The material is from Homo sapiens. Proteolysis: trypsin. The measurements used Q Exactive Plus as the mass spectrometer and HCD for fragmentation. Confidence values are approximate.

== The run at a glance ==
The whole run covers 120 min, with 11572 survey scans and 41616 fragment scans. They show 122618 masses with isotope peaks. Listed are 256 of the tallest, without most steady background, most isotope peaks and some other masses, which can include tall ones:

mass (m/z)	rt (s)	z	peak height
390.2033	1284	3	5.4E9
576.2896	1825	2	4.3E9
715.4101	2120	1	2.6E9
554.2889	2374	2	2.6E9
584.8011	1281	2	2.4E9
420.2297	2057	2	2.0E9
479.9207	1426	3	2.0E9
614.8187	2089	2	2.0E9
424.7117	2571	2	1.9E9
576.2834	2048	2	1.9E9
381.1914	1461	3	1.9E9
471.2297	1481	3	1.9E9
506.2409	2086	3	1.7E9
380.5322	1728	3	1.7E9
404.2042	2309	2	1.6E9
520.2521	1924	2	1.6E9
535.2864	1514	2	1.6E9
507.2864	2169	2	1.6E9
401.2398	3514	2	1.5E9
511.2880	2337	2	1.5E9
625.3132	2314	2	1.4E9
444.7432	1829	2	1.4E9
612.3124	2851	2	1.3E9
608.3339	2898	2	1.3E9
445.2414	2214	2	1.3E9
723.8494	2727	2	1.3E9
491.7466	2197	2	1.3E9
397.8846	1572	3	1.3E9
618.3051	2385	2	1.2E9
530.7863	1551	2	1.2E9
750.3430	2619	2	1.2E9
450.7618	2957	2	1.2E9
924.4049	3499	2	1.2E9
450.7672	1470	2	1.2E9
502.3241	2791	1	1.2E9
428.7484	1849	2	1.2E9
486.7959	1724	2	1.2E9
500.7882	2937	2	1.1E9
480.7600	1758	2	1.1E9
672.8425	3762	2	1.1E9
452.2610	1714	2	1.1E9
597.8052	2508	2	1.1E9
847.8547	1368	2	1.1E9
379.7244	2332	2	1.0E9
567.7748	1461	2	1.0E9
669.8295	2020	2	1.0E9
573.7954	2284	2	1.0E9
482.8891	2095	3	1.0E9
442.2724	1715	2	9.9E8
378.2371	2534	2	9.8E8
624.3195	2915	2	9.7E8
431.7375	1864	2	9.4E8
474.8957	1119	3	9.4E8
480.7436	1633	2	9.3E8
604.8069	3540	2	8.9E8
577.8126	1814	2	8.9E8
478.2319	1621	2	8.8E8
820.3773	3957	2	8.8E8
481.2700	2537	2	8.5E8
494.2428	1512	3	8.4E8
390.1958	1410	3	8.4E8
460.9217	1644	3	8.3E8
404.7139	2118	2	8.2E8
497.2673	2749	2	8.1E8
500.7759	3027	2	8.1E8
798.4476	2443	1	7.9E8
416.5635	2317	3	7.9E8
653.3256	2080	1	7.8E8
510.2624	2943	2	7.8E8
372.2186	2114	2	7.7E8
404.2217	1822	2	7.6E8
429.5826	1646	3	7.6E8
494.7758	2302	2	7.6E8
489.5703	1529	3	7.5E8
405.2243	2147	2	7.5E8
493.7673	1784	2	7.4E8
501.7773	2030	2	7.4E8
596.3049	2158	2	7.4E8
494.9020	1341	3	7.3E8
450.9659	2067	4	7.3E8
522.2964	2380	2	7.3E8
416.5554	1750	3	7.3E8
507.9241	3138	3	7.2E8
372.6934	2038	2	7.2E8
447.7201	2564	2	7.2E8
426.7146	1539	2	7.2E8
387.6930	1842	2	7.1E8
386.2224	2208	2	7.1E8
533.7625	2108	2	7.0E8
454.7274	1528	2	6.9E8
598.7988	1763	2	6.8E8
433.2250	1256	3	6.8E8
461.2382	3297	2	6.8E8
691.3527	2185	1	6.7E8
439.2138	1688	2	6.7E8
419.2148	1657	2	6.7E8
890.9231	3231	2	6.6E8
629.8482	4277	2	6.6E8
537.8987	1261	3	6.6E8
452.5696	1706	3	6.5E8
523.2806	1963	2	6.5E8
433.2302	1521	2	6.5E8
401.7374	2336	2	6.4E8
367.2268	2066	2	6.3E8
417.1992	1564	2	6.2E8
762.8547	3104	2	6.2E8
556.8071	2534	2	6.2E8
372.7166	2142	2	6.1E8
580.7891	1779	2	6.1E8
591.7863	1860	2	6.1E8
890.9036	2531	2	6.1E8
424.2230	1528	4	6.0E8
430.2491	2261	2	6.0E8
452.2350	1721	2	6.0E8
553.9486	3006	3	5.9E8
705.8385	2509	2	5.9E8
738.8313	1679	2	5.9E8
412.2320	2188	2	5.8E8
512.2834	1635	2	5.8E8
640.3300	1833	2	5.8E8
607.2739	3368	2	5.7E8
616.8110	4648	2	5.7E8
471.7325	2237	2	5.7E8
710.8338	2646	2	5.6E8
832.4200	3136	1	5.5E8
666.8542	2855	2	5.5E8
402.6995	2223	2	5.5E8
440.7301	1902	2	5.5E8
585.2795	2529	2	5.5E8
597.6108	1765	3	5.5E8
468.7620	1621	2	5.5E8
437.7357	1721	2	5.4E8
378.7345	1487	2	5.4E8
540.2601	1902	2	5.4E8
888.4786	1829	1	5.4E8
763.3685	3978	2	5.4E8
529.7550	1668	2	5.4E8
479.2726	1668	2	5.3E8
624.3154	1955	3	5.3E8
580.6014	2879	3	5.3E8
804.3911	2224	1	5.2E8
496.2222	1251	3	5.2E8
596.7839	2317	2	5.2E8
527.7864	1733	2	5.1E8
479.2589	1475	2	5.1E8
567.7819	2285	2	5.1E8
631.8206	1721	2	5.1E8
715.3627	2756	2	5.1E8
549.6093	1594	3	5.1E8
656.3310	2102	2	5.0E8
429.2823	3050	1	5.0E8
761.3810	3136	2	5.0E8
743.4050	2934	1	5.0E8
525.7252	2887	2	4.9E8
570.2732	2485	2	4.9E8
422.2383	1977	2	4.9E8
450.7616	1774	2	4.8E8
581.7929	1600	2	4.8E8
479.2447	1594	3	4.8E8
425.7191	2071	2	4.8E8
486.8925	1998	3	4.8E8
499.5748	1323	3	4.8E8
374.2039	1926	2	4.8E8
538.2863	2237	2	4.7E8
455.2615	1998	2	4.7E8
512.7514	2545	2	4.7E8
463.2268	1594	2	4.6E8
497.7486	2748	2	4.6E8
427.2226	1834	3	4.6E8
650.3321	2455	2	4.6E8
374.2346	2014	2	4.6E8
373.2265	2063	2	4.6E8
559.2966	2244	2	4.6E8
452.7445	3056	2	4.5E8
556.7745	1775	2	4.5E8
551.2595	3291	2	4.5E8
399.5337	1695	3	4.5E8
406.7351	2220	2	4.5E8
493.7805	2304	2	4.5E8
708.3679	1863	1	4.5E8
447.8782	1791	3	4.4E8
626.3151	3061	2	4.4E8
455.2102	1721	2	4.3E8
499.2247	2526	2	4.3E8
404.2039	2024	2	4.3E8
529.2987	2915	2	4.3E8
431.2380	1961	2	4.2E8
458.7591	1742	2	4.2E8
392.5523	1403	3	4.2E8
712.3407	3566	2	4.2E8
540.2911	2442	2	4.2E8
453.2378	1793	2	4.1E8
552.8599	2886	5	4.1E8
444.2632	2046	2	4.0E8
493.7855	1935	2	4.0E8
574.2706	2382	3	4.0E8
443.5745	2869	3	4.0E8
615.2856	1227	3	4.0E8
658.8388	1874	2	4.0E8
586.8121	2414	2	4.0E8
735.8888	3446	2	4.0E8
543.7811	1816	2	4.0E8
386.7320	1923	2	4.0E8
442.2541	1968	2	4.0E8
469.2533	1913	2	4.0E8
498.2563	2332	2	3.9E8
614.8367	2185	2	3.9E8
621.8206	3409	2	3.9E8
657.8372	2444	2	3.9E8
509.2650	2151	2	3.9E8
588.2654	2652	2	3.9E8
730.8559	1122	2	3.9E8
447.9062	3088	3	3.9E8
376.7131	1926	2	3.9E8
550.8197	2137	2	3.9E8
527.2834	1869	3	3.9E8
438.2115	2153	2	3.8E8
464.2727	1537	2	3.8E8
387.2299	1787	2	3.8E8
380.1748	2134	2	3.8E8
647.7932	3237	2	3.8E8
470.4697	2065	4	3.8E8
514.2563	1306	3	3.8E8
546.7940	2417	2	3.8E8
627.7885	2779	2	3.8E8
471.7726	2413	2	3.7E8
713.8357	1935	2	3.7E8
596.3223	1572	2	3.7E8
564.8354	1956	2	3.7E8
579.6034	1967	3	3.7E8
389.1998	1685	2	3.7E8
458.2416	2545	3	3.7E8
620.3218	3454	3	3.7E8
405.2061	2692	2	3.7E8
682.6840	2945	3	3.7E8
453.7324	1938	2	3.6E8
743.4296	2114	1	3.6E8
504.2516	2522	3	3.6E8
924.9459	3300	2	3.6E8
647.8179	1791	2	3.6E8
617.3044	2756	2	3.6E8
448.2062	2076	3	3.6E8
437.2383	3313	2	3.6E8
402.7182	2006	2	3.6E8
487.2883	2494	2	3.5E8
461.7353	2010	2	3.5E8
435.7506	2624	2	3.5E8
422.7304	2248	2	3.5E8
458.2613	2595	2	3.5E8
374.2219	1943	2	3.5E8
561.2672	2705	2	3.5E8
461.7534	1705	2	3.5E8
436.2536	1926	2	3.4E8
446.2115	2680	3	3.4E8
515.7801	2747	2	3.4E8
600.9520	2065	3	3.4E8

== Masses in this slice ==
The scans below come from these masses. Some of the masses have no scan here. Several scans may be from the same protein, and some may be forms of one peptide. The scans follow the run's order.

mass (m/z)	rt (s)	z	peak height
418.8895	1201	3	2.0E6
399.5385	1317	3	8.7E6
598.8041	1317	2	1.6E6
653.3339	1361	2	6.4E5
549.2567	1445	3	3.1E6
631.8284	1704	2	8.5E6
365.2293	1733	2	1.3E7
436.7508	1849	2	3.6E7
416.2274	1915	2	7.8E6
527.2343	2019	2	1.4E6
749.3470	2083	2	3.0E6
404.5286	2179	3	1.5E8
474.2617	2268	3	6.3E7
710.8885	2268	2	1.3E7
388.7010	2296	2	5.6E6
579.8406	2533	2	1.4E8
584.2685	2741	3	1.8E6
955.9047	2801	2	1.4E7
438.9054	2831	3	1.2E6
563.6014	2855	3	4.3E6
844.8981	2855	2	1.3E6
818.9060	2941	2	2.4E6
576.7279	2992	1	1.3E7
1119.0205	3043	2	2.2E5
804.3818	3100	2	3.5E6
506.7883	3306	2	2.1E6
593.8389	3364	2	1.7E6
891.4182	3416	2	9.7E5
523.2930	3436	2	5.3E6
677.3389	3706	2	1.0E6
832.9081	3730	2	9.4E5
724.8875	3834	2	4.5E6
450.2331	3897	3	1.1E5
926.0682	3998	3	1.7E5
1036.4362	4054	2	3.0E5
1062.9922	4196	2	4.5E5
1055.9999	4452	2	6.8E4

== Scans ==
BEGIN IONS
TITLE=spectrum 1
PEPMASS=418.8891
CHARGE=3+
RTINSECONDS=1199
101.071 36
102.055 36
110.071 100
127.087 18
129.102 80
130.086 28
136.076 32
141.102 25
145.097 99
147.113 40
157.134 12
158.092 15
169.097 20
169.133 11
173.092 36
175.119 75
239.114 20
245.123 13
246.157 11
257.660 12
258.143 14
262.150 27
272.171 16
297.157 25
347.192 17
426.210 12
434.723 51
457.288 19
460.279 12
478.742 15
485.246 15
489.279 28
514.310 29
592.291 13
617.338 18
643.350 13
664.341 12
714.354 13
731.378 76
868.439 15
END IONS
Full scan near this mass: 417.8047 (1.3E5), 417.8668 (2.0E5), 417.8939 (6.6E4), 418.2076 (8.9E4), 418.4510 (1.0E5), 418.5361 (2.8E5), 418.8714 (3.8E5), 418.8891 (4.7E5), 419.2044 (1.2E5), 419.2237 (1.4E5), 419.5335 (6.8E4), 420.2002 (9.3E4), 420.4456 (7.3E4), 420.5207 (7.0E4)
First choice: TALTHNQGSVAR
Probability: 0.99
Competing matches: none
Protein: Dual specificity testis-specific protein kinase 1 (TESK1, Q15569)
Ion assignments:
101.07 → immonium Q
110.07 → immonium H
145.10 → a2
158.09 → y1-NH3
173.09 → b2
175.12 → y1
239.11 → int. TH
246.16 → y2
258.14 → int. SVA
426.21 → y8-NH3^2
434.72 → y8^2
485.25 → y9^2
489.28 → y5
617.34 → y6
714.35 → y7-NH3
731.38 → y7
868.44 → y8

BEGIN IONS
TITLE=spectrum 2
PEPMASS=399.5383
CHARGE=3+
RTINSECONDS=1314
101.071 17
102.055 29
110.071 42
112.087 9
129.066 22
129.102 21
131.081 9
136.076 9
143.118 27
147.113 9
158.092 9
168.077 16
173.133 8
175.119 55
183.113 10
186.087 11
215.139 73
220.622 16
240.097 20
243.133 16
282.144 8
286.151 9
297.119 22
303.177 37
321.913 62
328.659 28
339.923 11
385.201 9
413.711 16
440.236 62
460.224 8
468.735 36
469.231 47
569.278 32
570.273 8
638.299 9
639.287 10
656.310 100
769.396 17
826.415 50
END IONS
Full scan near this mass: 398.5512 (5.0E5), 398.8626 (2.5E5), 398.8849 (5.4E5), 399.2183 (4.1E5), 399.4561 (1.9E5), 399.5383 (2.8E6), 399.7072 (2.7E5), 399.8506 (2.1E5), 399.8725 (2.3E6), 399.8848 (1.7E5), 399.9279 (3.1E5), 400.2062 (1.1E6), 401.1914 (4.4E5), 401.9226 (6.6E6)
First choice: LEQGLSEHQR
Probability: 0.99
Competing matches: none
Protein: E3 ubiquitin-protein ligase LRSAM1 (LRSAM1, Q6UWE0)
Ion assignments:
101.07 → immonium Q
102.06 → immonium E
110.07 → immonium H
112.09 → immonium R-NH3
158.09 → y1-NH3
175.12 → y1
186.09 → int. QG
215.14 → a2
220.62 → y3^2
243.13 → b2
286.15 → y2-NH3
303.18 → y2
328.66 → y5^2
385.20 → y6^2
413.71 → y7^2
440.24 → y3
468.74 → y8-H2O^2
469.23 → y8-NH3^2
569.28 → y4
638.30 → y5-H2O
639.29 → y5-NH3
656.31 → y5
769.40 → y6
826.42 → y7

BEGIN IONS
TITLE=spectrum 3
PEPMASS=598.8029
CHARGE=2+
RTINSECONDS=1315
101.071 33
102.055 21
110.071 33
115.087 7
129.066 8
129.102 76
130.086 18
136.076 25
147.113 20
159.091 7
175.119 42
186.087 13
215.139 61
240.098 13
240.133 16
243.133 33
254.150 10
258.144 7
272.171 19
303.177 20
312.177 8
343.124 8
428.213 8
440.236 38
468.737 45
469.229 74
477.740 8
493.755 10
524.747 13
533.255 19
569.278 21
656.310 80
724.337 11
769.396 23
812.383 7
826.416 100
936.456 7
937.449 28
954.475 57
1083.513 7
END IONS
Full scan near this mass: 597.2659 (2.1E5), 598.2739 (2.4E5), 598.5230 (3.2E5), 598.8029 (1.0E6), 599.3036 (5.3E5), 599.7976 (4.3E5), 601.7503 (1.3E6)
The same neutral mass as scan 2, in a different charge state and at about the same time. Shared peaks include scan 2's b2, y1, y2, y3, y4, y5, y6 and y7.
First choice: LEQGLSEHQR
Probability: 0.99
Competing matches: none
Protein: E3 ubiquitin-protein ligase LRSAM1 (LRSAM1, Q6UWE0)
Ion assignments:
101.07 → immonium Q
102.06 → immonium E
110.07 → immonium H
175.12 → y1
186.09 → int. QG
215.14 → a2
240.13 → int. GLS-H2O
243.13 → b2
258.14 → int. GLS
303.18 → y2
428.21 → b4
440.24 → y3
468.74 → y8-H2O^2
469.23 → y8-NH3^2
477.74 → y8^2
533.26 → y9-H2O^2
569.28 → y4
656.31 → y5
769.40 → y6
826.42 → y7
936.46 → y8-H2O
937.45 → y8-NH3
954.48 → y8
1083.51 → y9

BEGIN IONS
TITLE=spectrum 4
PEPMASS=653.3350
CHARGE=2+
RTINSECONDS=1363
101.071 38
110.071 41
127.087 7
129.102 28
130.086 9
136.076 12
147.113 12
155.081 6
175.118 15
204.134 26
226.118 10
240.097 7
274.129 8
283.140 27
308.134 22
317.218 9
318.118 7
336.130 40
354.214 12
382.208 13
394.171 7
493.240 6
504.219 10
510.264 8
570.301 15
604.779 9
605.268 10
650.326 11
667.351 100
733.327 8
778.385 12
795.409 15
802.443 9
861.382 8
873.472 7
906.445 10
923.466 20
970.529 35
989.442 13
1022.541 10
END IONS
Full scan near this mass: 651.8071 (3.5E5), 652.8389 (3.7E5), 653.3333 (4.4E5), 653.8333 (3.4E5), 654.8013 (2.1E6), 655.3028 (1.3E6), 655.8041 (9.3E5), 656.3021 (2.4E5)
First choice: (pyro)-QSHPATQQQLGK
Probability: 0.90
Competing matches: none
Protein: Putative Polycomb group protein ASXL2 (ASXL2, Q76L83)
Ion assignments:
101.07 → immonium Q
110.07 → immonium H
129.10 → y1-H2O
130.09 → y1-NH3
147.11 → y1
204.13 → y2
308.13 → a3
317.22 → y3
318.12 → b3-H2O
336.13 → b3
504.22 → b5
605.27 → b6
733.33 → b7
802.44 → y7
861.38 → b8
873.47 → y8
970.53 → y9
989.44 → b9
Apparently also in the isolation window: GPQVQQPPPSNR, charge 2, m/z 652.84; its peaks: b2 155.08, y1 175.12, b3 283.14, b4 382.21, b5 510.26, y5 570.30, y6 667.35, y7 795.41, y8 923.47, y9 1022.54

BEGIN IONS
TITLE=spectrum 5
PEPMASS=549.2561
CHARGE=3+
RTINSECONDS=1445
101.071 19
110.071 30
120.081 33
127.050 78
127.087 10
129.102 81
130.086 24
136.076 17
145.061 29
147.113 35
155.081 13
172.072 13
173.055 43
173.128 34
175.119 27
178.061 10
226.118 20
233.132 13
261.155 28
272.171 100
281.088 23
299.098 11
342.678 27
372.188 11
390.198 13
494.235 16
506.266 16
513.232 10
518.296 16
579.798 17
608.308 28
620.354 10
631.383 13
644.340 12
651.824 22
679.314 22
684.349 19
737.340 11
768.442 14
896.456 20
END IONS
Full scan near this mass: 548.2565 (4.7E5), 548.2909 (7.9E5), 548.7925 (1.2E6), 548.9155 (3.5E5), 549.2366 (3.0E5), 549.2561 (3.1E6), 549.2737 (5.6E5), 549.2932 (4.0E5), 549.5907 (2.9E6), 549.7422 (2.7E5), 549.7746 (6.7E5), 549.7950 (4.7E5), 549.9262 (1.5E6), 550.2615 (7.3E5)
First choice: GDGNSGFNEHLKENK
Probability: 0.99
Competing matches: none
Protein: TP53-binding protein 1 (TP53BP1, Q12888)
Ion assignments:
110.07 → immonium H
120.08 → immonium F
129.10 → y1-H2O
130.09 → y1-NH3
145.06 → a2
147.11 → y1
173.06 → b2
261.16 → y2
372.19 → y3-H2O
390.20 → y3
494.24 → int. NEHL
506.27 → y8^2
518.30 → y4
579.80 → y9^2
608.31 → y10^2
631.38 → y5
651.82 → y11^2
768.44 → y6

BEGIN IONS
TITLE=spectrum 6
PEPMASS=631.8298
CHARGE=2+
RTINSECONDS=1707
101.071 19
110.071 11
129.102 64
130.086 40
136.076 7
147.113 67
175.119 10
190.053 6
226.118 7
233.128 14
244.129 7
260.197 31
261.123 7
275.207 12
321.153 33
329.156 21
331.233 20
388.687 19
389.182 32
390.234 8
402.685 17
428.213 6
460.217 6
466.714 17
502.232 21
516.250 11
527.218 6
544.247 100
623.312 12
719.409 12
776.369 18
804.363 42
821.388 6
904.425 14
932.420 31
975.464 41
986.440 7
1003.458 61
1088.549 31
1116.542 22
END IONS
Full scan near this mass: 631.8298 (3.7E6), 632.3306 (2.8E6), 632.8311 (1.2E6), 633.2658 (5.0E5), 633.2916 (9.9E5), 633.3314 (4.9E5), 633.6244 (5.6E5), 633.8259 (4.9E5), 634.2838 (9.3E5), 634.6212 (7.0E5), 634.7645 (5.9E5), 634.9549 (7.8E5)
First choice: RGDSQPYQALK
Probability: 0.99
Competing matches: none
Protein: WW domain-containing adapter protein with coiled-coil (WAC, Q9BTA9)
Ion assignments:
101.07 → immonium Q
129.10 → y1-H2O
130.09 → y1-NH3
136.08 → immonium Y
147.11 → y1
226.12 → int. QP
233.13 → int. PY-CO
260.20 → y2
261.12 → int. PY
321.15 → b6^2
329.16 → b3
331.23 → y3
389.18 → int. QPY
402.69 → b7^2
460.22 → int. PYQA
466.71 → b8^2
502.23 → b9^2
516.25 → a5
527.22 → b5-NH3
544.25 → b5
623.31 → prec-NH3^2
719.41 → y6
776.37 → a7
804.36 → b7
904.43 → a8
932.42 → b8
975.46 → a9
986.44 → b9-NH3
1003.46 → b9
1088.55 → a10
1116.54 → b10

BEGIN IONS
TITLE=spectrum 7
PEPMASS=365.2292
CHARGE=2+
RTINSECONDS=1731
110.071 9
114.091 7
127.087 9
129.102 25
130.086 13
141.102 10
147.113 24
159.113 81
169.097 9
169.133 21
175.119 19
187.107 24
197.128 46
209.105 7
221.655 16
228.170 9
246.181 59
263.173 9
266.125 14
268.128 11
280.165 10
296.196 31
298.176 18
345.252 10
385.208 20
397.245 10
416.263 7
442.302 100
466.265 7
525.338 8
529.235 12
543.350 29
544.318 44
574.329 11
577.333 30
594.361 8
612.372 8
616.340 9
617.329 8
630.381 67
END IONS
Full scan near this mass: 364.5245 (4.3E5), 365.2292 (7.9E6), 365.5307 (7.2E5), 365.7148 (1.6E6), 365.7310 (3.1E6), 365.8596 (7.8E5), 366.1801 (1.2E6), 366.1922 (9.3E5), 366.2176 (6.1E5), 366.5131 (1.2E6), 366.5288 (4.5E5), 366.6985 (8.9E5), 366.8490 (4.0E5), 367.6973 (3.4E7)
First choice: VSTPVVK
Probability: 0.99
Competing matches: none
Protein: WW domain-containing adapter protein with coiled-coil (WAC, Q9BTA9)
Ion assignments:
129.10 → y1-H2O
130.09 → y1-NH3
147.11 → y1
159.11 → a2
169.10 → b2-H2O
169.13 → int. PV-CO
187.11 → b2
197.13 → int. PV
221.66 → y4^2
228.17 → y2-H2O
246.18 → y2
263.17 → y5-H2O^2
280.17 → int. TPV-H2O
296.20 → int. PVV
298.18 → int. TPV
345.25 → y3
385.21 → b4
397.25 → int. TPVV
442.30 → y4
466.27 → b5-H2O
525.34 → y5-H2O
543.35 → y5
612.37 → y6-H2O
630.38 → y6

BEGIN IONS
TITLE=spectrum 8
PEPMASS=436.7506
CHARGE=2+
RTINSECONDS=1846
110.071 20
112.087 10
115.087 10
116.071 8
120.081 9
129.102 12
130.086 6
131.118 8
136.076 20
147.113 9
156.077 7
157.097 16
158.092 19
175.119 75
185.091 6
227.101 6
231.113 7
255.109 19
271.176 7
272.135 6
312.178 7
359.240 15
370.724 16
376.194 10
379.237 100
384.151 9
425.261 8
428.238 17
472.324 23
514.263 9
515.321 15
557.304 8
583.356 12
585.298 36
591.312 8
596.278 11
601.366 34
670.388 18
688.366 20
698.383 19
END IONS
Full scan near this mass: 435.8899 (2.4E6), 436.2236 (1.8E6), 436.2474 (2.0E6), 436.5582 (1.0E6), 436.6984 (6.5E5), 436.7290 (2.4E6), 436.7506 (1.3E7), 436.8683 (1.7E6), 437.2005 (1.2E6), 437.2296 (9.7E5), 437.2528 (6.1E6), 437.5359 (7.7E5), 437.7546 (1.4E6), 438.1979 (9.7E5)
First choice: DRELALR
Probability: 0.99
Competing matches: none
Protein: Unconventional myosin-VI (MYO6, Q9UM54)
Ion assignments:
112.09 → immonium R-NH3
158.09 → y1-NH3
175.12 → y1
255.11 → b2-NH3
271.18 → y2-NH3
272.14 → b2
359.24 → y3
370.72 → y6-NH3^2
379.24 → y6^2
384.15 → b3-NH3
428.24 → prec-NH3^2
472.32 → y4
514.26 → b4
557.30 → a5
583.36 → y5-H2O
585.30 → b5
601.37 → y5
670.39 → a6
698.38 → b6

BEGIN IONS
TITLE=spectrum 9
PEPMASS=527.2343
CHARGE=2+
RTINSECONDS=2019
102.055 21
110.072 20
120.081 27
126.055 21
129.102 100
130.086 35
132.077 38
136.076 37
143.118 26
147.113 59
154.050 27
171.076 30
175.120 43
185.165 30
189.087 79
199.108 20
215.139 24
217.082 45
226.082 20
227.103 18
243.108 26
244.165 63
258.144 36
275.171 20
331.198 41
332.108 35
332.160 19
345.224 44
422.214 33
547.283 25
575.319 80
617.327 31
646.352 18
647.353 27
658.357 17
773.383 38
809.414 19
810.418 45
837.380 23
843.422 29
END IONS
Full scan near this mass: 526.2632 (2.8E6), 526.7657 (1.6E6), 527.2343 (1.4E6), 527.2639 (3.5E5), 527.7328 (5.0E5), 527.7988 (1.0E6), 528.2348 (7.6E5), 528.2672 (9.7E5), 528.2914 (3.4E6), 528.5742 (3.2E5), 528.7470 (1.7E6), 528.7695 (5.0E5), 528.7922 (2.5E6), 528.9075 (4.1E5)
First choice: SEDM(ox)PFSPK
Probability: 0.99
Competing matches: none
Protein: TP53-binding protein 1 (TP53BP1, Q12888)
Ion assignments:
102.06 → immonium E
120.08 → immonium F
129.10 → y1-H2O
130.09 → y1-NH3
147.11 → y1
189.09 → a2
217.08 → b2
244.17 → y2
331.20 → y3
332.11 → b3
332.16 → int. PFS
575.32 → y5
658.36 → y6-CH4SO
773.38 → y7-CH4SO
837.38 → y7

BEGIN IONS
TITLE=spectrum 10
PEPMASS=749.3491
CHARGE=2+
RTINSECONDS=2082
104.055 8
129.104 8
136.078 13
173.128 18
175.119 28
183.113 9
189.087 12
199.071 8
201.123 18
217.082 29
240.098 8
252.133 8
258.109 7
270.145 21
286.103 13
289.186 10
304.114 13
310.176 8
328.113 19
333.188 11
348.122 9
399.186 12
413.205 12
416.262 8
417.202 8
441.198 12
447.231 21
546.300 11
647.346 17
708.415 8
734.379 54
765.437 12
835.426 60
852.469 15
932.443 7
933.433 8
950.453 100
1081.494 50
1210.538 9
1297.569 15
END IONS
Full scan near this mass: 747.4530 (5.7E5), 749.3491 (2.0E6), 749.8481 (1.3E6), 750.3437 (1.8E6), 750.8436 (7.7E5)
First choice: LSSEMN(deam)TSTVNSAR
Probability: 0.99
Competing matches: none
Protein: Lamin-B1 (LMNB1, P20700)
Ion assignments:
104.06 → immonium M
173.13 → a2
175.12 → y1
183.11 → b2-H2O
189.09 → int. TS
199.07 → int. SE-H2O
201.12 → b2
217.08 → int. SE
270.15 → b3-H2O
286.10 → int. SSE-H2O
304.11 → int. SSE
333.19 → y3
348.12 → int. SEM
399.19 → b4-H2O
417.20 → b4
447.23 → y4
546.30 → y5
647.35 → y6
734.38 → y7
835.43 → y8
932.44 → y9-H2O
933.43 → y9-NH3
950.45 → y9
1081.49 → y10
1210.54 → y11
1297.57 → y12

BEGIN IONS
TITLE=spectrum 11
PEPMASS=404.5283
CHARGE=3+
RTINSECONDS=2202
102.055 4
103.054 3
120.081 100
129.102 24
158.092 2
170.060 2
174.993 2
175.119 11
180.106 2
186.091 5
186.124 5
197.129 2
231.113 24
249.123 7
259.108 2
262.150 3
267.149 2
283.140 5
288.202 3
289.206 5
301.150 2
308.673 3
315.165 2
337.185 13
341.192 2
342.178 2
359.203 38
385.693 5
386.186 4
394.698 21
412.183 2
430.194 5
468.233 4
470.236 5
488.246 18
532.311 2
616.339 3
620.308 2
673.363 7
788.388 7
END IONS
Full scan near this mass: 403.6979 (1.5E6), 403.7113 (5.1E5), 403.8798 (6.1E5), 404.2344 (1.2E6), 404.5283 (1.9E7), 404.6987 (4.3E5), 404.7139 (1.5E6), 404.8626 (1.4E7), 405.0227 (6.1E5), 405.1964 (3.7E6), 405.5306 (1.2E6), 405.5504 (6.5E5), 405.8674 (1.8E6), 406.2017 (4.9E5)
First choice: no confident match

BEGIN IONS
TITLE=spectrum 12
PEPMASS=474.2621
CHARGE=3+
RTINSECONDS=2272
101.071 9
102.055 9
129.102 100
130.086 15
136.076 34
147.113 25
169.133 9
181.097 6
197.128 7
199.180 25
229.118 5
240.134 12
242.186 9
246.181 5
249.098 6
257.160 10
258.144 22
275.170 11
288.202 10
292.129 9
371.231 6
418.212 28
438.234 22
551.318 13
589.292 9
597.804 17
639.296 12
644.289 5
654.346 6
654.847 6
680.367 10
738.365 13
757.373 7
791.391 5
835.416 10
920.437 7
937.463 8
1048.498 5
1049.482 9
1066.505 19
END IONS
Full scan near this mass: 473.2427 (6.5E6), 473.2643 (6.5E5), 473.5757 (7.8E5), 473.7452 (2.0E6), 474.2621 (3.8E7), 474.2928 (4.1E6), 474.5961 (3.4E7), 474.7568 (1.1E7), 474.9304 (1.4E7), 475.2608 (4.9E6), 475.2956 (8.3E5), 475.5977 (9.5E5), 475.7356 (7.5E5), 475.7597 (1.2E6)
First choice: ILKEEQELYQK
Probability: 0.99
Competing matches: none
Protein: Unconventional myosin-VI (MYO6, Q9UM54)
Ion assignments:
101.07 → immonium Q
102.06 → immonium E
129.10 → y1-H2O
130.09 → y1-NH3
136.08 → immonium Y
147.11 → y1
169.13 → b3-H2O^2
199.18 → a2
242.19 → int. LK
257.16 → y2-H2O
258.14 → y2-NH3
275.17 → y2
292.13 → int. YQ
371.23 → int. LKE
438.23 → y3
551.32 → y4
589.29 → y9-NH3^2
597.80 → y9^2
654.35 → y10^2
654.85 → y10^2 isotope
680.37 → y5
791.39 → y6-NH3
920.44 → y7-NH3
937.46 → y7
1048.50 → y8-H2O
1049.48 → y8-NH3
1066.51 → y8

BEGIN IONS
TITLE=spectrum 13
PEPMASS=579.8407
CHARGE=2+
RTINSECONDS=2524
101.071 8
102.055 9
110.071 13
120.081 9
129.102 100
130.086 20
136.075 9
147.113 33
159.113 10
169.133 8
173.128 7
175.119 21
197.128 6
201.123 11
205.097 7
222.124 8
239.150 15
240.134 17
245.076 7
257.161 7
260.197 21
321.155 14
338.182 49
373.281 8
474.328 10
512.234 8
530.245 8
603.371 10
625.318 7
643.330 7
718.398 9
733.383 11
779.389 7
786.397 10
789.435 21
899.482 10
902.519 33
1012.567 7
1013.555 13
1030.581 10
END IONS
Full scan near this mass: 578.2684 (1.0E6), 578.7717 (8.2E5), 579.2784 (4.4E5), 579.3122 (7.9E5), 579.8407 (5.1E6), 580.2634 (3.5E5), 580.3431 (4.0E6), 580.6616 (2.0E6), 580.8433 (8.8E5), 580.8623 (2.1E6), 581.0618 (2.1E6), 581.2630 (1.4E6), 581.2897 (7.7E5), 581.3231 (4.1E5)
First choice: KQLADETLLK
Probability: 0.99
Competing matches: none
Protein: Lamin-B1 (LMNB1, P20700)
Ion assignments:
101.07 → immonium Q
102.06 → immonium E
129.10 → y1-H2O
130.09 → y1-NH3
147.11 → y1
239.15 → b2-H2O
240.13 → b2-NH3
245.08 → int. DE
257.16 → b2
260.20 → y2
373.28 → y3
474.33 → y4
603.37 → y5
718.40 → y6
786.40 → b7
789.44 → y7
899.48 → b8
902.52 → y8
1012.57 → b9
1013.56 → y9-NH3
1030.58 → y9

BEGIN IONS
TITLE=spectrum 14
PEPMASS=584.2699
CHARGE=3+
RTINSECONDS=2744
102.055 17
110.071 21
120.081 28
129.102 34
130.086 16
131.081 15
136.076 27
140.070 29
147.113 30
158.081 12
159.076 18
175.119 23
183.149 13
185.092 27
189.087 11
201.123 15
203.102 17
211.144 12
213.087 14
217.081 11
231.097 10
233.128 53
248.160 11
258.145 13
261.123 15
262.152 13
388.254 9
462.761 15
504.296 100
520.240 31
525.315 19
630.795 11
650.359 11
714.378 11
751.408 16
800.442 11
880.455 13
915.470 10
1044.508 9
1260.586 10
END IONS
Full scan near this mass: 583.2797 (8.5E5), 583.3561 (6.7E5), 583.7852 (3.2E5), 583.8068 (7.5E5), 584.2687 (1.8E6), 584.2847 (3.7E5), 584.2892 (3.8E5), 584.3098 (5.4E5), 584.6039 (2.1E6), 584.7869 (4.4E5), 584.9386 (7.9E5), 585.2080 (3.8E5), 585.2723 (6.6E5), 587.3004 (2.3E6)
First choice: ETPYSEEDFQHLQK
Probability: 0.99
Competing matches: none
Protein: Protein MIS12 homolog (MIS12, Q9H081)
Ion assignments:
102.06 → a1
110.07 → immonium H
120.08 → immonium F
129.10 → y1-H2O
130.09 → y1-NH3
136.08 → immonium Y
147.11 → y1
203.10 → a2
213.09 → b2-H2O
231.10 → b2
258.15 → y2-NH3
388.25 → y3
525.32 → y4
630.80 → y10^2
800.44 → y6
915.47 → y7
1044.51 → y8
1260.59 → y10

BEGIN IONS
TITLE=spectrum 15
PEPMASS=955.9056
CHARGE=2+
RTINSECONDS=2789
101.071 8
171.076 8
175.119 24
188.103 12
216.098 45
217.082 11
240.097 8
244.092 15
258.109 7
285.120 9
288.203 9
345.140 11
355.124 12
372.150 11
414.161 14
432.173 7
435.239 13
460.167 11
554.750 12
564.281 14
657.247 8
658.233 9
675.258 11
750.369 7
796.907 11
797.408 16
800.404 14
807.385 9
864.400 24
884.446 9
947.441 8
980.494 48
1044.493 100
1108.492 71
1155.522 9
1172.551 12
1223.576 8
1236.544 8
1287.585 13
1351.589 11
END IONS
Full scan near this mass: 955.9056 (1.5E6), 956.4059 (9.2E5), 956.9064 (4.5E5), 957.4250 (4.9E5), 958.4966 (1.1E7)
First choice: NTSEQDQPM(ox)GGWEM(ox)IR
Probability: 0.99
Competing matches: none
Protein: Lamin-B1 (LMNB1, P20700)
Ion assignments:
101.07 → immonium Q
175.12 → y1
188.10 → a2
216.10 → b2
217.08 → int. SE
240.10 → int. EQ-H2O
244.09 → int. QD
258.11 → int. EQ
285.12 → b3-H2O
288.20 → y2
345.14 → int. SEQ
372.15 → int. QDQ
414.16 → b4-H2O
432.17 → b4
435.24 → y3
460.17 → int. SEQD
554.75 → y9^2
564.28 → y4
657.25 → b6-H2O
658.23 → b6-NH3
675.26 → b6
750.37 → y5
800.40 → y7-CH4SO
807.39 → y6
864.40 → y7
947.44 → y8-CH4SO
1044.49 → y9-CH4SO
1108.49 → y9
1172.55 → y10-CH4SO
1236.54 → y10
1287.59 → y11-CH4SO
1351.59 → y11

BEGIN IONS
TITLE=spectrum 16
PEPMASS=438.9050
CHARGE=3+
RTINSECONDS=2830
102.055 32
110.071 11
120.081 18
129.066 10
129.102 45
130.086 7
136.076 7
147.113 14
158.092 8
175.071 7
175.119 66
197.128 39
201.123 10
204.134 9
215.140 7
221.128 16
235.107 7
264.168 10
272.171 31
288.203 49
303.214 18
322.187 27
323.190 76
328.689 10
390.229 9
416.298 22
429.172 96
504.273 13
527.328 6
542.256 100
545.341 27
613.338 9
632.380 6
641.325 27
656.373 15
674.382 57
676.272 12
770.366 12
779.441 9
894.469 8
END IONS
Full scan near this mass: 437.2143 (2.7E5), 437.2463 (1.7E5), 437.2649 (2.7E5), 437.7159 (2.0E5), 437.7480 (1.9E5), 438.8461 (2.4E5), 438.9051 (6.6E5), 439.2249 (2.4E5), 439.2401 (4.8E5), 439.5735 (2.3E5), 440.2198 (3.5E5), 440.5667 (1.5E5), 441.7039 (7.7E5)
First choice: (fo)-REDLVEEIKR
Probability: 0.80
Competing matches: anything else (0.20)
Protein: Histidine--tRNA ligase, cytoplasmic (HARS1, P12081), if the peptide is right
Ion assignments:
102.06 → immonium E
158.09 → y1-NH3
175.12 → y1
264.17 → y4-H2O^2
303.21 → y2
328.69 → y5-H2O^2
416.30 → y3
429.17 → b3
527.33 → y4-H2O
542.26 → b4
545.34 → y4
641.33 → b5
656.37 → y5-H2O
674.38 → y5
770.37 → b6

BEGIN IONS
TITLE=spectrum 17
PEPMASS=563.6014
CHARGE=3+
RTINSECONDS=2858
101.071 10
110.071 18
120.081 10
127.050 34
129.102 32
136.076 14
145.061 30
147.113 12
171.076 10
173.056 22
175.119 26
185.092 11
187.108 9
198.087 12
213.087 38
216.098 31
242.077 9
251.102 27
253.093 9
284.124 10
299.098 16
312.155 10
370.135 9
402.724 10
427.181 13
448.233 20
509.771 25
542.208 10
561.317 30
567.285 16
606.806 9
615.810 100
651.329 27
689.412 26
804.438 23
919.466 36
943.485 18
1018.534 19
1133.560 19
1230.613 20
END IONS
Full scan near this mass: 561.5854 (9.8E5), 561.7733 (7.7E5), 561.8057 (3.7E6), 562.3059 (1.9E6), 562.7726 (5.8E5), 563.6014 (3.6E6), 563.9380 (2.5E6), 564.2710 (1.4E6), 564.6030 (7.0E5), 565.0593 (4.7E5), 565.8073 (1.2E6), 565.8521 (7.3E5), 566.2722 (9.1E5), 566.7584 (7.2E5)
First choice: GDSGAAPDVDDKLC(cam)LR
Probability: 0.99
Competing matches: none
Protein: TP53-binding protein 1 (TP53BP1, Q12888)
Ion assignments:
145.06 → a2
173.06 → b2
175.12 → y1
185.09 → int. PD-CO
198.09 → int. SGA-H2O
213.09 → int. PD
216.10 → int. SGA
242.08 → b3-H2O
284.12 → int. APD
299.10 → b4-H2O
312.16 → int. PDV
370.14 → b5-H2O
402.72 → y6^2
427.18 → int. PDVD
448.23 → y3
509.77 → y8^2
542.21 → int. PDVDD
561.32 → y4
567.29 → y9^2
606.81 → y10-H2O^2
615.81 → y10^2
651.33 → y11^2
689.41 → y5
804.44 → y6
919.47 → y7
1018.53 → y8
1133.56 → y9
1230.61 → y10

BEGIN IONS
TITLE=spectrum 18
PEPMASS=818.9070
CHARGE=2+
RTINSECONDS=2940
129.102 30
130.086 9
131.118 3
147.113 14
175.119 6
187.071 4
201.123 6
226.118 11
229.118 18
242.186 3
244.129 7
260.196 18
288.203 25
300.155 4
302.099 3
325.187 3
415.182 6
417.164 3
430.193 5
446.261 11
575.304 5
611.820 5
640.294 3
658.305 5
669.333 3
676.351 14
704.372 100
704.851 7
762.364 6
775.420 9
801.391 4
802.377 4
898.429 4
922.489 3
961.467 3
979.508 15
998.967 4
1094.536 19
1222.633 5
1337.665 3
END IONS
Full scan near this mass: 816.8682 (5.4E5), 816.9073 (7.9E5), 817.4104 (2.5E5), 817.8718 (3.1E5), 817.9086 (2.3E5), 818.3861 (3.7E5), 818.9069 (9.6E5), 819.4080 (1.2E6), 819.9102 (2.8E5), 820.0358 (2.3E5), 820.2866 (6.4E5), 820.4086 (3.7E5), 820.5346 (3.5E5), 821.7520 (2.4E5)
First choice: IDADKDGFVTEGELK
Probability: 0.99
Competing matches: none
Protein: a variant or close relative of Calumenin (CALU, O43852)
Ion assignments:
129.10 → y1-H2O
130.09 → y1-NH3
147.11 → y1
187.07 → int. DA
201.12 → a2
229.12 → b2
242.19 → y2-H2O
244.13 → int. DK
260.20 → y2
300.16 → b3
302.10 → int. DAD
415.18 → b4
417.16 → int. TEGE
430.19 → int. DADK
446.26 → y4
575.30 → y5
611.82 → y11^2
640.29 → b6-H2O
658.31 → b6
669.33 → y12^2
676.35 → y6
704.85 → y13^2
762.36 → y14^2
775.42 → y7
922.49 → y8
961.47 → b9
979.51 → y9
1094.54 → y10
1222.63 → y11
1337.67 → y12

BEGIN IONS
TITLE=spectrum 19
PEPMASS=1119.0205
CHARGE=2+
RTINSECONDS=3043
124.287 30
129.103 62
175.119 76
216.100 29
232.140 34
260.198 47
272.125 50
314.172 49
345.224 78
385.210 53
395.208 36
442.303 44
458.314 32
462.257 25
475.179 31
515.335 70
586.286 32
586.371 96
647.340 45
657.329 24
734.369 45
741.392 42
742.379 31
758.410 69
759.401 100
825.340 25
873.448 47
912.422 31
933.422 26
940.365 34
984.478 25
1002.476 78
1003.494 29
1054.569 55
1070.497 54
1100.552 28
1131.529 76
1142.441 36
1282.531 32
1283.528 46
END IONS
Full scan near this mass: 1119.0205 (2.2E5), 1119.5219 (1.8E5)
First choice: KGVSQTGTPVC(triox)EEDGDAGLGIR
Probability: 0.90
Competing matches: none
Protein: TP53-binding protein 1 (TP53BP1, Q12888)
Ion assignments:
175.12 → y1
216.10 → int. SQ
345.22 → y3
458.31 → y4
515.34 → y5
586.37 → y6
741.39 → b8-H2O
742.38 → b8-NH3
758.41 → y8
759.40 → b8
873.45 → y9
933.42 → y18^2
984.48 → y10-H2O
1002.48 → y10
1131.53 → y11
1282.53 → y12
1283.53 → y12 isotope

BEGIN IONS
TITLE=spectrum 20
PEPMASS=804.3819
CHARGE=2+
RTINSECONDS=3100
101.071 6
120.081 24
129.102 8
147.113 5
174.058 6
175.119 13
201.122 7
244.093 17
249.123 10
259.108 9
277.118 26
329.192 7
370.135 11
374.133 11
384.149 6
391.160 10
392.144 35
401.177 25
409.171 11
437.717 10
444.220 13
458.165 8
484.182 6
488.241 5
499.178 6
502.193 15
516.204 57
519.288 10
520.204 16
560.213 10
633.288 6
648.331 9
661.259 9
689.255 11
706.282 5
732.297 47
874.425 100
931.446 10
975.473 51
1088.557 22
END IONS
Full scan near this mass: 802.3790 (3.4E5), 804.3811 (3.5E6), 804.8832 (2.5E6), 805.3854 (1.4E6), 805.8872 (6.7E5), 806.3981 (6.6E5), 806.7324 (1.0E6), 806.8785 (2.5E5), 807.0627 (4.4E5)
First choice: (fo)-TFDQLTPEESKER
Probability: 0.75
Competing matches: T(fo)FDQLTPEESKER (0.10); anything else (0.15)
The fragments leave the site open.
Protein: Calumenin (CALU, O43852)
Ion assignments (first sequence):
101.07 → immonium Q
120.08 → immonium F
175.12 → y1
244.09 → int. DQ
249.12 → a2
259.11 → b2-H2O
277.12 → b2
374.13 → b3-H2O
391.16 → int. FDQ
392.14 → b3
437.72 → y7^2
488.24 → y8^2
502.19 → b4-H2O
519.29 → y4
520.20 → b4
633.29 → b5
648.33 → y5
874.43 → y7
975.47 → y8
1088.56 → y9

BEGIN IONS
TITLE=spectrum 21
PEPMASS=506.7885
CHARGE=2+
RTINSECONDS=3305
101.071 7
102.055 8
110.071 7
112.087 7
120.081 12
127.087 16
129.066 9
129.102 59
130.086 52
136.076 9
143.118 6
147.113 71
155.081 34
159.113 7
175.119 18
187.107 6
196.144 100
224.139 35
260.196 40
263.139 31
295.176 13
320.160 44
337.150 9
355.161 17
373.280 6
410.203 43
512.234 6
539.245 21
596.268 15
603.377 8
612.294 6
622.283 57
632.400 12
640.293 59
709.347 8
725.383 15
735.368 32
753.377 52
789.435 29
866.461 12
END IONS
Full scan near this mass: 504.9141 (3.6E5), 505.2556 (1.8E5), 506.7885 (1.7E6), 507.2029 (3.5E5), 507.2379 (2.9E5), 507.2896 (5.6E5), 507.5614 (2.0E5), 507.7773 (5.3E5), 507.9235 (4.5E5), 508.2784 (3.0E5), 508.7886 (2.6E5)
First choice: no reliable match

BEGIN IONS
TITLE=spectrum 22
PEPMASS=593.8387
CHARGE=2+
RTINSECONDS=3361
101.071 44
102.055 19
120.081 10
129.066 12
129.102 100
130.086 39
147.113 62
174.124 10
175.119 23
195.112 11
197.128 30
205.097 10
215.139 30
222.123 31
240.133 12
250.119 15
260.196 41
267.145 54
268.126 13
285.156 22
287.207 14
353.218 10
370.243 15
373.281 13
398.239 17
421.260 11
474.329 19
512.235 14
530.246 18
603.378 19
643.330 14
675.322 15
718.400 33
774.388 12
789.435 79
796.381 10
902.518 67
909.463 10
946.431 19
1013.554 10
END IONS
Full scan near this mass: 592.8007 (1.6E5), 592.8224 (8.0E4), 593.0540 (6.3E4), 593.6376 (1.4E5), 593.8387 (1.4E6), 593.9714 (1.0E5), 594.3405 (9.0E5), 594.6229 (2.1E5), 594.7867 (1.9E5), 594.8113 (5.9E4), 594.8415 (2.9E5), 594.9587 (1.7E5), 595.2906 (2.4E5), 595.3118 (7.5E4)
Compared with scan 13, the neutral mass is about 28.00 Da heavier. The peaks in common include that scan's y1, y2, y3, y4, y6, y7 and y8. Moved by the same mass: scan 13's b2 to 285.16.
First choice: (fo)-KQLADETLLK
Probability: 0.90
Competing matches: none
Protein: Lamin-B1 (LMNB1, P20700)
Ion assignments:
101.07 → immonium Q
102.06 → immonium E
129.10 → a1
130.09 → y1-NH3
147.11 → y1
197.13 → int. TL-H2O
215.14 → int. TL
260.20 → y2
267.15 → b2-H2O
268.13 → b2-NH3
285.16 → b2
370.24 → a3
373.28 → y3
398.24 → b3
474.33 → y4
718.40 → y6
789.44 → y7
796.38 → b7-H2O
902.52 → y8
909.46 → b8-H2O
1013.55 → y9-NH3

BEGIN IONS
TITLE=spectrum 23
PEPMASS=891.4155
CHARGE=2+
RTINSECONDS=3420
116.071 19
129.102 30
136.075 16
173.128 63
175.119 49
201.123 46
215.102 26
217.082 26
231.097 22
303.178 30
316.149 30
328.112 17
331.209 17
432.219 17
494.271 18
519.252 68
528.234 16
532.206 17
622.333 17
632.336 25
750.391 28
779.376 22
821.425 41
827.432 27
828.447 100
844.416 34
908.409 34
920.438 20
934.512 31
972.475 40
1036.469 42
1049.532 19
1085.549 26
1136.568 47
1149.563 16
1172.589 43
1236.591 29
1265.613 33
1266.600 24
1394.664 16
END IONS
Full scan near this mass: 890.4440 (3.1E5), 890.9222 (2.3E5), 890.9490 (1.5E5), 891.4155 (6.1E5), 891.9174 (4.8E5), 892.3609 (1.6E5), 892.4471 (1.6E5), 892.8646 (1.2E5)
First choice: SLDTESLQEM(ox)ISEQR
Probability: 0.99
Competing matches: none
Protein: E3 ubiquitin-protein ligase LRSAM1 (LRSAM1, Q6UWE0)
Ion assignments:
173.13 → a2
175.12 → y1
201.12 → b2
303.18 → y2
316.15 → b3
432.22 → y3
519.25 → y4
528.23 → b5-H2O
632.34 → y5
779.38 → y6
844.42 → y7-CH4SO
908.41 → y7
972.48 → y8-CH4SO
1036.47 → y8
1149.56 → y9
1172.59 → y10-CH4SO
1236.59 → y10

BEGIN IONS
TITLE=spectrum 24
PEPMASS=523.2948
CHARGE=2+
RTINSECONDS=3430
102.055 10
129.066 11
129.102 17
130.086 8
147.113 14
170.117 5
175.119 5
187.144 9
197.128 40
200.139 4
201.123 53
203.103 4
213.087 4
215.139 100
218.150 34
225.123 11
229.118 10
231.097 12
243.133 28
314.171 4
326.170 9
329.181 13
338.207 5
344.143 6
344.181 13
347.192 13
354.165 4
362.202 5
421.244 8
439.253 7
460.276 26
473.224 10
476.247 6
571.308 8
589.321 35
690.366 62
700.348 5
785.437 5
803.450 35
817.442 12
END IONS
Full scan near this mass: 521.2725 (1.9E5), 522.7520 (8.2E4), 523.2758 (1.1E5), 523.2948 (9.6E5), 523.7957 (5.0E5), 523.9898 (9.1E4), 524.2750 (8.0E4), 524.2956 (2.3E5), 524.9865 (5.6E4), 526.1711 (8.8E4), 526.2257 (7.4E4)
First choice: EILTELEAK
Probability: 0.99
Competing matches: none
Protein: E3 ubiquitin-protein ligase LRSAM1 (LRSAM1, Q6UWE0)
Ion assignments:
102.06 → a1
129.10 → y1-H2O
130.09 → y1-NH3
147.11 → y1
200.14 → y2-H2O
201.12 → y2-NH3
203.10 → int. TE-CO
213.09 → int. TE-H2O
215.14 → a2
218.15 → y2
225.12 → b2-H2O
231.10 → int. TE
243.13 → b2
314.17 → int. LEA
326.17 → int. LTE-H2O
329.18 → y3-H2O
338.21 → b3-H2O
344.18 → int. LTE
347.19 → y3
439.25 → b4-H2O
460.28 → y4
473.22 → int. TELE
571.31 → y5-H2O
589.32 → y5
690.37 → y6
785.44 → y7-H2O
803.45 → y7
Apparently also in the isolation window: DIDILNSAGK, charge 2, m/z 523.28; its peaks: b2 229.12, b3 344.14, y4 362.20, y5 476.25, y8 817.44

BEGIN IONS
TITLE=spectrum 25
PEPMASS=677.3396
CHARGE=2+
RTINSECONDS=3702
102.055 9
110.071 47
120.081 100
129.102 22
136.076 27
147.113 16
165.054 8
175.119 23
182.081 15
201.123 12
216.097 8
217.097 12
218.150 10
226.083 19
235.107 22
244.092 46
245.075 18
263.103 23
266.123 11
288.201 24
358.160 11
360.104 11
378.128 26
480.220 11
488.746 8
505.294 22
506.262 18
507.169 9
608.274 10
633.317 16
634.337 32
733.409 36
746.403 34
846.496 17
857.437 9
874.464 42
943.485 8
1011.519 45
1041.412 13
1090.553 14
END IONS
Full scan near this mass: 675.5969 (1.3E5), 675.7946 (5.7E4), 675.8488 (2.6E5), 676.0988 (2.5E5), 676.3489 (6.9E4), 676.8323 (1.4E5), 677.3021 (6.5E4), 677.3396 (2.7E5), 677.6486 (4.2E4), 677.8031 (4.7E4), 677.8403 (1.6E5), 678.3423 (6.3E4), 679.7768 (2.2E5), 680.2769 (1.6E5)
First choice: (fo)-GSAVHQLSEELR
Probability: 0.75
Competing matches: anything else (0.25)
Protein: Epiplakin (EPPK1, P58107), if the peptide is right
Ion assignments:
102.06 → immonium E
110.07 → immonium H
175.12 → y1
201.12 → int. LS
216.10 → a3
226.08 → b3-H2O
244.09 → b3
266.12 → int. HQ
288.20 → y2
480.22 → b5
506.26 → y8^2
608.27 → b6
633.32 → y5
746.40 → y6
857.44 → y7-NH3
874.46 → y7
1011.52 → y8

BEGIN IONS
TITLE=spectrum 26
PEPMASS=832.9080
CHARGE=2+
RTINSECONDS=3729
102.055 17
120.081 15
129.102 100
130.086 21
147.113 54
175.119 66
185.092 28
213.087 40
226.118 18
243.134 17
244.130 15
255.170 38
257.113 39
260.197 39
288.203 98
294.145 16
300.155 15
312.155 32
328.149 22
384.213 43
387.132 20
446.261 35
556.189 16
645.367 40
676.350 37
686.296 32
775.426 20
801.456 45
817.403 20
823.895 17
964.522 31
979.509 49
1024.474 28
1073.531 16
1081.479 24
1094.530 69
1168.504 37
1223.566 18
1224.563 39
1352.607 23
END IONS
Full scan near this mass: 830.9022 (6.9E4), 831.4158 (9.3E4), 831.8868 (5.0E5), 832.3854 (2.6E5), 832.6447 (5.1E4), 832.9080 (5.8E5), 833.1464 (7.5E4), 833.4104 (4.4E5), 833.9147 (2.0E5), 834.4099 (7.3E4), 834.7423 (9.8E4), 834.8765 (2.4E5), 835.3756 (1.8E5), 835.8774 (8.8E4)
Against scan 18, the neutral mass is about 28.00 Da heavier. The peaks in common include that scan's y1, y2, y4, y6, y7, y9 and y10. Shifted by that mass: scan 18's b2 to 257.11, b3 to 328.15, b6 to 686.30.
First choice: (fo)-IDADKDGFVTEGELK
Probability: 0.90
Competing matches: none
Protein: a variant or close relative of Calumenin (CALU, O43852)
Ion assignments:
102.06 → immonium E
120.08 → immonium F
129.10 → y1-H2O
130.09 → y1-NH3
147.11 → y1
257.11 → b2
260.20 → y2
300.16 → a3
328.15 → b3
446.26 → y4
676.35 → y6
686.30 → b6
775.43 → y7
823.90 → prec-H2O^2
979.51 → y9
1094.53 → y10

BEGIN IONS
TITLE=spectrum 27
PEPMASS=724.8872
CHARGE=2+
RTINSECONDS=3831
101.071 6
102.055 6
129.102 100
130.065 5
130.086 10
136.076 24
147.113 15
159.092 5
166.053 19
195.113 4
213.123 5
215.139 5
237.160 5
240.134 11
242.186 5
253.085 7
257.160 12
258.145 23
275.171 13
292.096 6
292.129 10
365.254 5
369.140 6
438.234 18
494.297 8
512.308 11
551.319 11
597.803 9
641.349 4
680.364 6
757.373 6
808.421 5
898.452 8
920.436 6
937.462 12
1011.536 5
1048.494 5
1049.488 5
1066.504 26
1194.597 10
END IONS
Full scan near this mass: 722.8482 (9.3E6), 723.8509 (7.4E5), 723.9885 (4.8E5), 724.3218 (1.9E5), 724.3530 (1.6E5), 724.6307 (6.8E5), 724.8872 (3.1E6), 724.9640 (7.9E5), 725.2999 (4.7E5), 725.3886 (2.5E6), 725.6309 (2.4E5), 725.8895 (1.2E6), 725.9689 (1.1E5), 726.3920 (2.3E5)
Compared with scan 12, this peptide measures about 28.00 Da heavier. Recurring here: scan 12's y1, y2, y3, y4, y5, y7, y8 and y9^2.
First choice: (fo)-ILKEEQELYQK
Probability: 0.85
Competing matches: anything else (0.15)
Protein: Unconventional myosin-VI (MYO6, Q9UM54)
Ion assignments:
101.07 → immonium Q
102.06 → immonium E
129.10 → y1-H2O
130.09 → y1-NH3
136.08 → immonium Y
147.11 → y1
237.16 → b2-H2O
242.19 → int. LK
257.16 → y2-H2O
258.15 → y2-NH3
275.17 → y2
292.13 → int. YQ
365.25 → b3-H2O
438.23 → y3
494.30 → b4-H2O
512.31 → b4
551.32 → y4
597.80 → y9^2
641.35 → b5
680.36 → y5
808.42 → y6
898.45 → b7
920.44 → y7-NH3
937.46 → y7
1011.54 → b8
1048.49 → y8-H2O
1049.49 → y8-H2O isotope
1066.50 → y8
1194.60 → y9

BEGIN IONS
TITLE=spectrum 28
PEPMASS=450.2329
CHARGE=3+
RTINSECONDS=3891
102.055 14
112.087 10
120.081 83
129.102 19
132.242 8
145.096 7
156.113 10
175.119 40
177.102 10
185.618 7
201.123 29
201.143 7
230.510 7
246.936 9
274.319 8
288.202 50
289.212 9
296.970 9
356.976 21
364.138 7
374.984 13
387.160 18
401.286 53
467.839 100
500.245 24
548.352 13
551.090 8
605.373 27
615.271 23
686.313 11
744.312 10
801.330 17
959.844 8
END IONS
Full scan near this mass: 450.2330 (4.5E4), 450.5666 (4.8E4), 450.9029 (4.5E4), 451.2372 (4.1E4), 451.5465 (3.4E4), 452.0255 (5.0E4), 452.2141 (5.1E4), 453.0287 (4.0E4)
First choice: N(deam)IRDDEGFIIR
Probability: 0.95
Competing matches: none
Protein: Unconventional myosin-VI (MYO6, Q9UM54)
Ion assignments:
102.06 → immonium E
112.09 → immonium R-NH3
120.08 → immonium F
175.12 → y1
201.12 → a2
288.20 → y2
387.16 → int. RDD
401.29 → y3
500.25 → b4
548.35 → y4
605.37 → y5
615.27 → b5
744.31 → b6
801.33 → b7

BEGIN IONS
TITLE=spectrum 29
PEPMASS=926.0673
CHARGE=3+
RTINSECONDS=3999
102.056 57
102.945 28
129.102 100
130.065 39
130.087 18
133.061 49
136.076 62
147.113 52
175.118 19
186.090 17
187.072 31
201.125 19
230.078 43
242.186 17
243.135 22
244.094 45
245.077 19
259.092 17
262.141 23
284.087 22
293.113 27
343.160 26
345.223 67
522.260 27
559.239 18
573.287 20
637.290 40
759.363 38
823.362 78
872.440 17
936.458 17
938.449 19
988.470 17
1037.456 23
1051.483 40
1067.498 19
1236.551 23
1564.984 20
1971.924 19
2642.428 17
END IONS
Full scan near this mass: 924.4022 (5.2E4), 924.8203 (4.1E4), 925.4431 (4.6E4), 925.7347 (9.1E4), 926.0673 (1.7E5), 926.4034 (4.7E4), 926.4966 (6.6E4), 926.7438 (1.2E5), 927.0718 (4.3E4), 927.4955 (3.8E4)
First choice: LKEEEDEYETSGEGQDIWDM(ox)LDK isolated at M+1
Probability: 0.90
Competing matches: none
Protein: Tyrosyl-DNA phosphodiesterase 1 (TDP1, Q9NUW8)
Ion assignments:
102.06 → immonium E
129.10 → y1-H2O
130.09 → y1-NH3
136.08 → immonium Y
147.11 → y1
242.19 → b2
244.09 → int. GEG
262.14 → y2
522.26 → y4
573.29 → y5-CH4SO
637.29 → y5
823.36 → y6
936.46 → y7
1051.48 → y8
1236.55 → y10

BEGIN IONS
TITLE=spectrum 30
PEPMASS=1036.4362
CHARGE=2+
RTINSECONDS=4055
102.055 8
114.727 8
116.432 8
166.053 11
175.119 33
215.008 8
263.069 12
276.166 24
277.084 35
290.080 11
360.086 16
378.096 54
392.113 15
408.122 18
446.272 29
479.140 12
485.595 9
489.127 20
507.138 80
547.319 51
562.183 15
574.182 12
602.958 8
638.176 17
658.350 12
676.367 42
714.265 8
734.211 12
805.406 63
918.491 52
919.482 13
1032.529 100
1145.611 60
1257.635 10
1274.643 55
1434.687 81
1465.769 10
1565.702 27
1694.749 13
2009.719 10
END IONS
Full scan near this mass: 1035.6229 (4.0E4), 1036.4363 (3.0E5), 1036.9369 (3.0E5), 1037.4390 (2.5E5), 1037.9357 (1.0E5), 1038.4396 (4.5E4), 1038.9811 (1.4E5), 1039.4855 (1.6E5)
First choice: DDM(ox)EMC(cam)ELNLEETGLTR
Probability: 0.99
Competing matches: none
Protein: Unconventional myosin-VI (MYO6, Q9UM54)
Ion assignments:
102.06 → immonium E
175.12 → y1
263.07 → int. DM(ox)
276.17 → y2
277.08 → int. M(ox)E
290.08 → int. C(cam)E
360.09 → b3-H2O
378.10 → b3
392.11 → int. DM(ox)E
408.12 → int. M(ox)EM
446.27 → y4
479.14 → a4
489.13 → b4-H2O
507.14 → b4
547.32 → y5
574.18 → b5-CH4SO
638.18 → b5
658.35 → y6-H2O
676.37 → y6
734.21 → b6-CH4SO
805.41 → y7
918.49 → y8
1032.53 → y9
1145.61 → y10
1257.64 → y11-NH3
1274.64 → y11
1434.69 → y12

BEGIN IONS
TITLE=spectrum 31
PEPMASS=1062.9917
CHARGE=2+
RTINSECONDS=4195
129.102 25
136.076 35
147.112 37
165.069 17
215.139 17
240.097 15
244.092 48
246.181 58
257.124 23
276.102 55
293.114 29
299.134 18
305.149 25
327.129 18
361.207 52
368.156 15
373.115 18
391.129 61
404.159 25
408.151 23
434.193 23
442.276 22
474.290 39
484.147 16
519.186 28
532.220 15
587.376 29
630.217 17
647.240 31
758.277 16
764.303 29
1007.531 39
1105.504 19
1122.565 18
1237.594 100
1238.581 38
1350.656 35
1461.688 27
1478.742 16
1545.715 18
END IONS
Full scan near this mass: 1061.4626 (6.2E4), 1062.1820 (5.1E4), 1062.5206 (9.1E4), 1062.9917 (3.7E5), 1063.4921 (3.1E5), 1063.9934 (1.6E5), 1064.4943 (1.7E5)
First choice: DQM(ox)QQQLN(deam)DYEQLLDVK
Probability: 0.99
Competing matches: none
Protein: Lamin-B1 (LMNB1, P20700)
Ion assignments:
129.10 → y1-H2O
136.08 → immonium Y
147.11 → y1
244.09 → b2
246.18 → y2
257.12 → int. QQ
276.10 → int. QM(ox)
293.11 → int. YE
327.13 → b3-CH4SO
361.21 → y3
373.12 → b3-H2O
391.13 → b3
404.16 → int. QM(ox)Q
474.29 → y4
519.19 → b4
532.22 → int. QM(ox)QQ
587.38 → y5
630.22 → b5-NH3
647.24 → b5
758.28 → b6-NH3
1007.53 → y8
1122.57 → y9
1237.59 → y10
1478.74 → y12

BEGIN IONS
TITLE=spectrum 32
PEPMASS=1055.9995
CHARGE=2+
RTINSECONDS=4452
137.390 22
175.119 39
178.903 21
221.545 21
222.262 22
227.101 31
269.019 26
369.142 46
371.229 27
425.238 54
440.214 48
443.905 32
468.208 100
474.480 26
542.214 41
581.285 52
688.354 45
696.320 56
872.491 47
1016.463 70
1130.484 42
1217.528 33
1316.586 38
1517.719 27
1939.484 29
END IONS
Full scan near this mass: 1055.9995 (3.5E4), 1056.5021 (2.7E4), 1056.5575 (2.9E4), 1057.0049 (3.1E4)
First choice: (fo)-ENPVLDVVSNPEQTAGEER
Probability: 0.40
Competing matches: anything else (0.60)
Protein: TP53-binding protein 1 (TP53BP1, Q12888), if the peptide is right
Ion assignments:
175.12 → y1
227.10 → int. PE
369.14 → b3
425.24 → int. PVLD
440.21 → a4
468.21 → b4
581.29 → b5
696.32 → b6
1016.46 → y9
1217.53 → y11
1316.59 → y12

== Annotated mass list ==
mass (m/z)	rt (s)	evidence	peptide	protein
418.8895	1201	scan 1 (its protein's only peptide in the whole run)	TALTHNQGSVAR	TESK1 (rests on one peptide)
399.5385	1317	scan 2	LEQGLSEHQR	LRSAM1
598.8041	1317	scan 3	LEQGLSEHQR	LRSAM1
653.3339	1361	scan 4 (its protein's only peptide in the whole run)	(pyro)-QSHPATQQQLGK	ASXL2 (rests on one peptide)
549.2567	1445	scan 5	GDGNSGFNEHLKENK	TP53BP1
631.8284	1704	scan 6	RGDSQPYQALK	WAC
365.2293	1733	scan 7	VSTPVVK	WAC
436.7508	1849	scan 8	DRELALR	MYO6
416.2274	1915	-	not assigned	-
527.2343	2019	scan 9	SEDM(ox)PFSPK	TP53BP1
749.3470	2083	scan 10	LSSEMN(deam)TSTVNSAR	LMNB1
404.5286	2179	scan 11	not assigned	-
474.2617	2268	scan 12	ILKEEQELYQK	MYO6
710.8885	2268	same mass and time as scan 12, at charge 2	ILKEEQELYQK	MYO6
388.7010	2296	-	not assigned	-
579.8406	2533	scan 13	KQLADETLLK	LMNB1
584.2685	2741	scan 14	ETPYSEEDFQHLQK	MIS12
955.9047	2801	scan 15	NTSEQDQPM(ox)GGWEM(ox)IR	LMNB1
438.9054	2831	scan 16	(fo)-REDLVEEIKR (uncertain)	HARS1, if the peptide is right
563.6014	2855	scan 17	GDSGAAPDVDDKLC(cam)LR	TP53BP1
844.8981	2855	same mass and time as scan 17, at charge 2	GDSGAAPDVDDKLC(cam)LR	TP53BP1
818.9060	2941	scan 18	IDADKDGFVTEGELK	a variant or close relative of CALU
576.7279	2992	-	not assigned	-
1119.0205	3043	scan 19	KGVSQTGTPVC(triox)EEDGDAGLGIR	TP53BP1
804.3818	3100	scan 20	(fo)-TFDQLTPEESKER (site uncertain)	CALU
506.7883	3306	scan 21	not assigned	-
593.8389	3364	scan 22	(fo)-KQLADETLLK	LMNB1
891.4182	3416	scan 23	SLDTESLQEM(ox)ISEQR	LRSAM1
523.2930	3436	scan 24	EILTELEAK	LRSAM1
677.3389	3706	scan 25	(fo)-GSAVHQLSEELR (uncertain)	EPPK1, if the peptide is right
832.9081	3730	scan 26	(fo)-IDADKDGFVTEGELK	a variant or close relative of CALU
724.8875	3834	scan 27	(fo)-ILKEEQELYQK	MYO6
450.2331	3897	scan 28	N(deam)IRDDEGFIIR	MYO6
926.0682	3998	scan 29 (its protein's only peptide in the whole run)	LKEEEDEYETSGEGQDIWDM(ox)LDK isolated at M+1	TDP1 (rests on one peptide)
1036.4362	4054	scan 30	DDM(ox)EMC(cam)ELNLEETGLTR	MYO6
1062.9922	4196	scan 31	DQM(ox)QQQLN(deam)DYEQLLDVK	LMNB1
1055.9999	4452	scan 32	(fo)-ENPVLDVVSNPEQTAGEER (only a guess)	TP53BP1, if the peptide is right

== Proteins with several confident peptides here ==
- Scans 2, 3, 23 and 24: 3 peptides of E3 ubiquitin-protein ligase LRSAM1 (LRSAM1, Q6UWE0). These scans cover residues 306-315, 494-508 and 531-539 of its 723 residues.
- Scans 5, 9, 17 and 19: 4 peptides of TP53-binding protein 1 (TP53BP1, Q12888). These scans cover residues 74-88, 259-267, 973-988 and 1365-1386 of its 1972 residues. Scan 32 may belong here too.
- Scans 6 and 7: 2 peptides of WW domain-containing adapter protein with coiled-coil (WAC, Q9BTA9). These scans cover residues 19-29 and 480-486 of its 647 residues.
- Scans 8, 12, 27, 28 and 30: 4 peptides of Unconventional myosin-VI (MYO6, Q9UM54). These scans cover residues 488-498, 570-580, 1009-1015 and 1231-1247 of its 1294 residues.
- Scans 10, 13, 15, 22 and 31: 4 peptides of Lamin-B1 (LMNB1, P20700). These scans cover residues 182-191, 277-290, 351-367 and 458-473 of its 586 residues.
- Scans 18, 20 and 26: 2 peptides of Calumenin (CALU, O43852) or of its close relatives.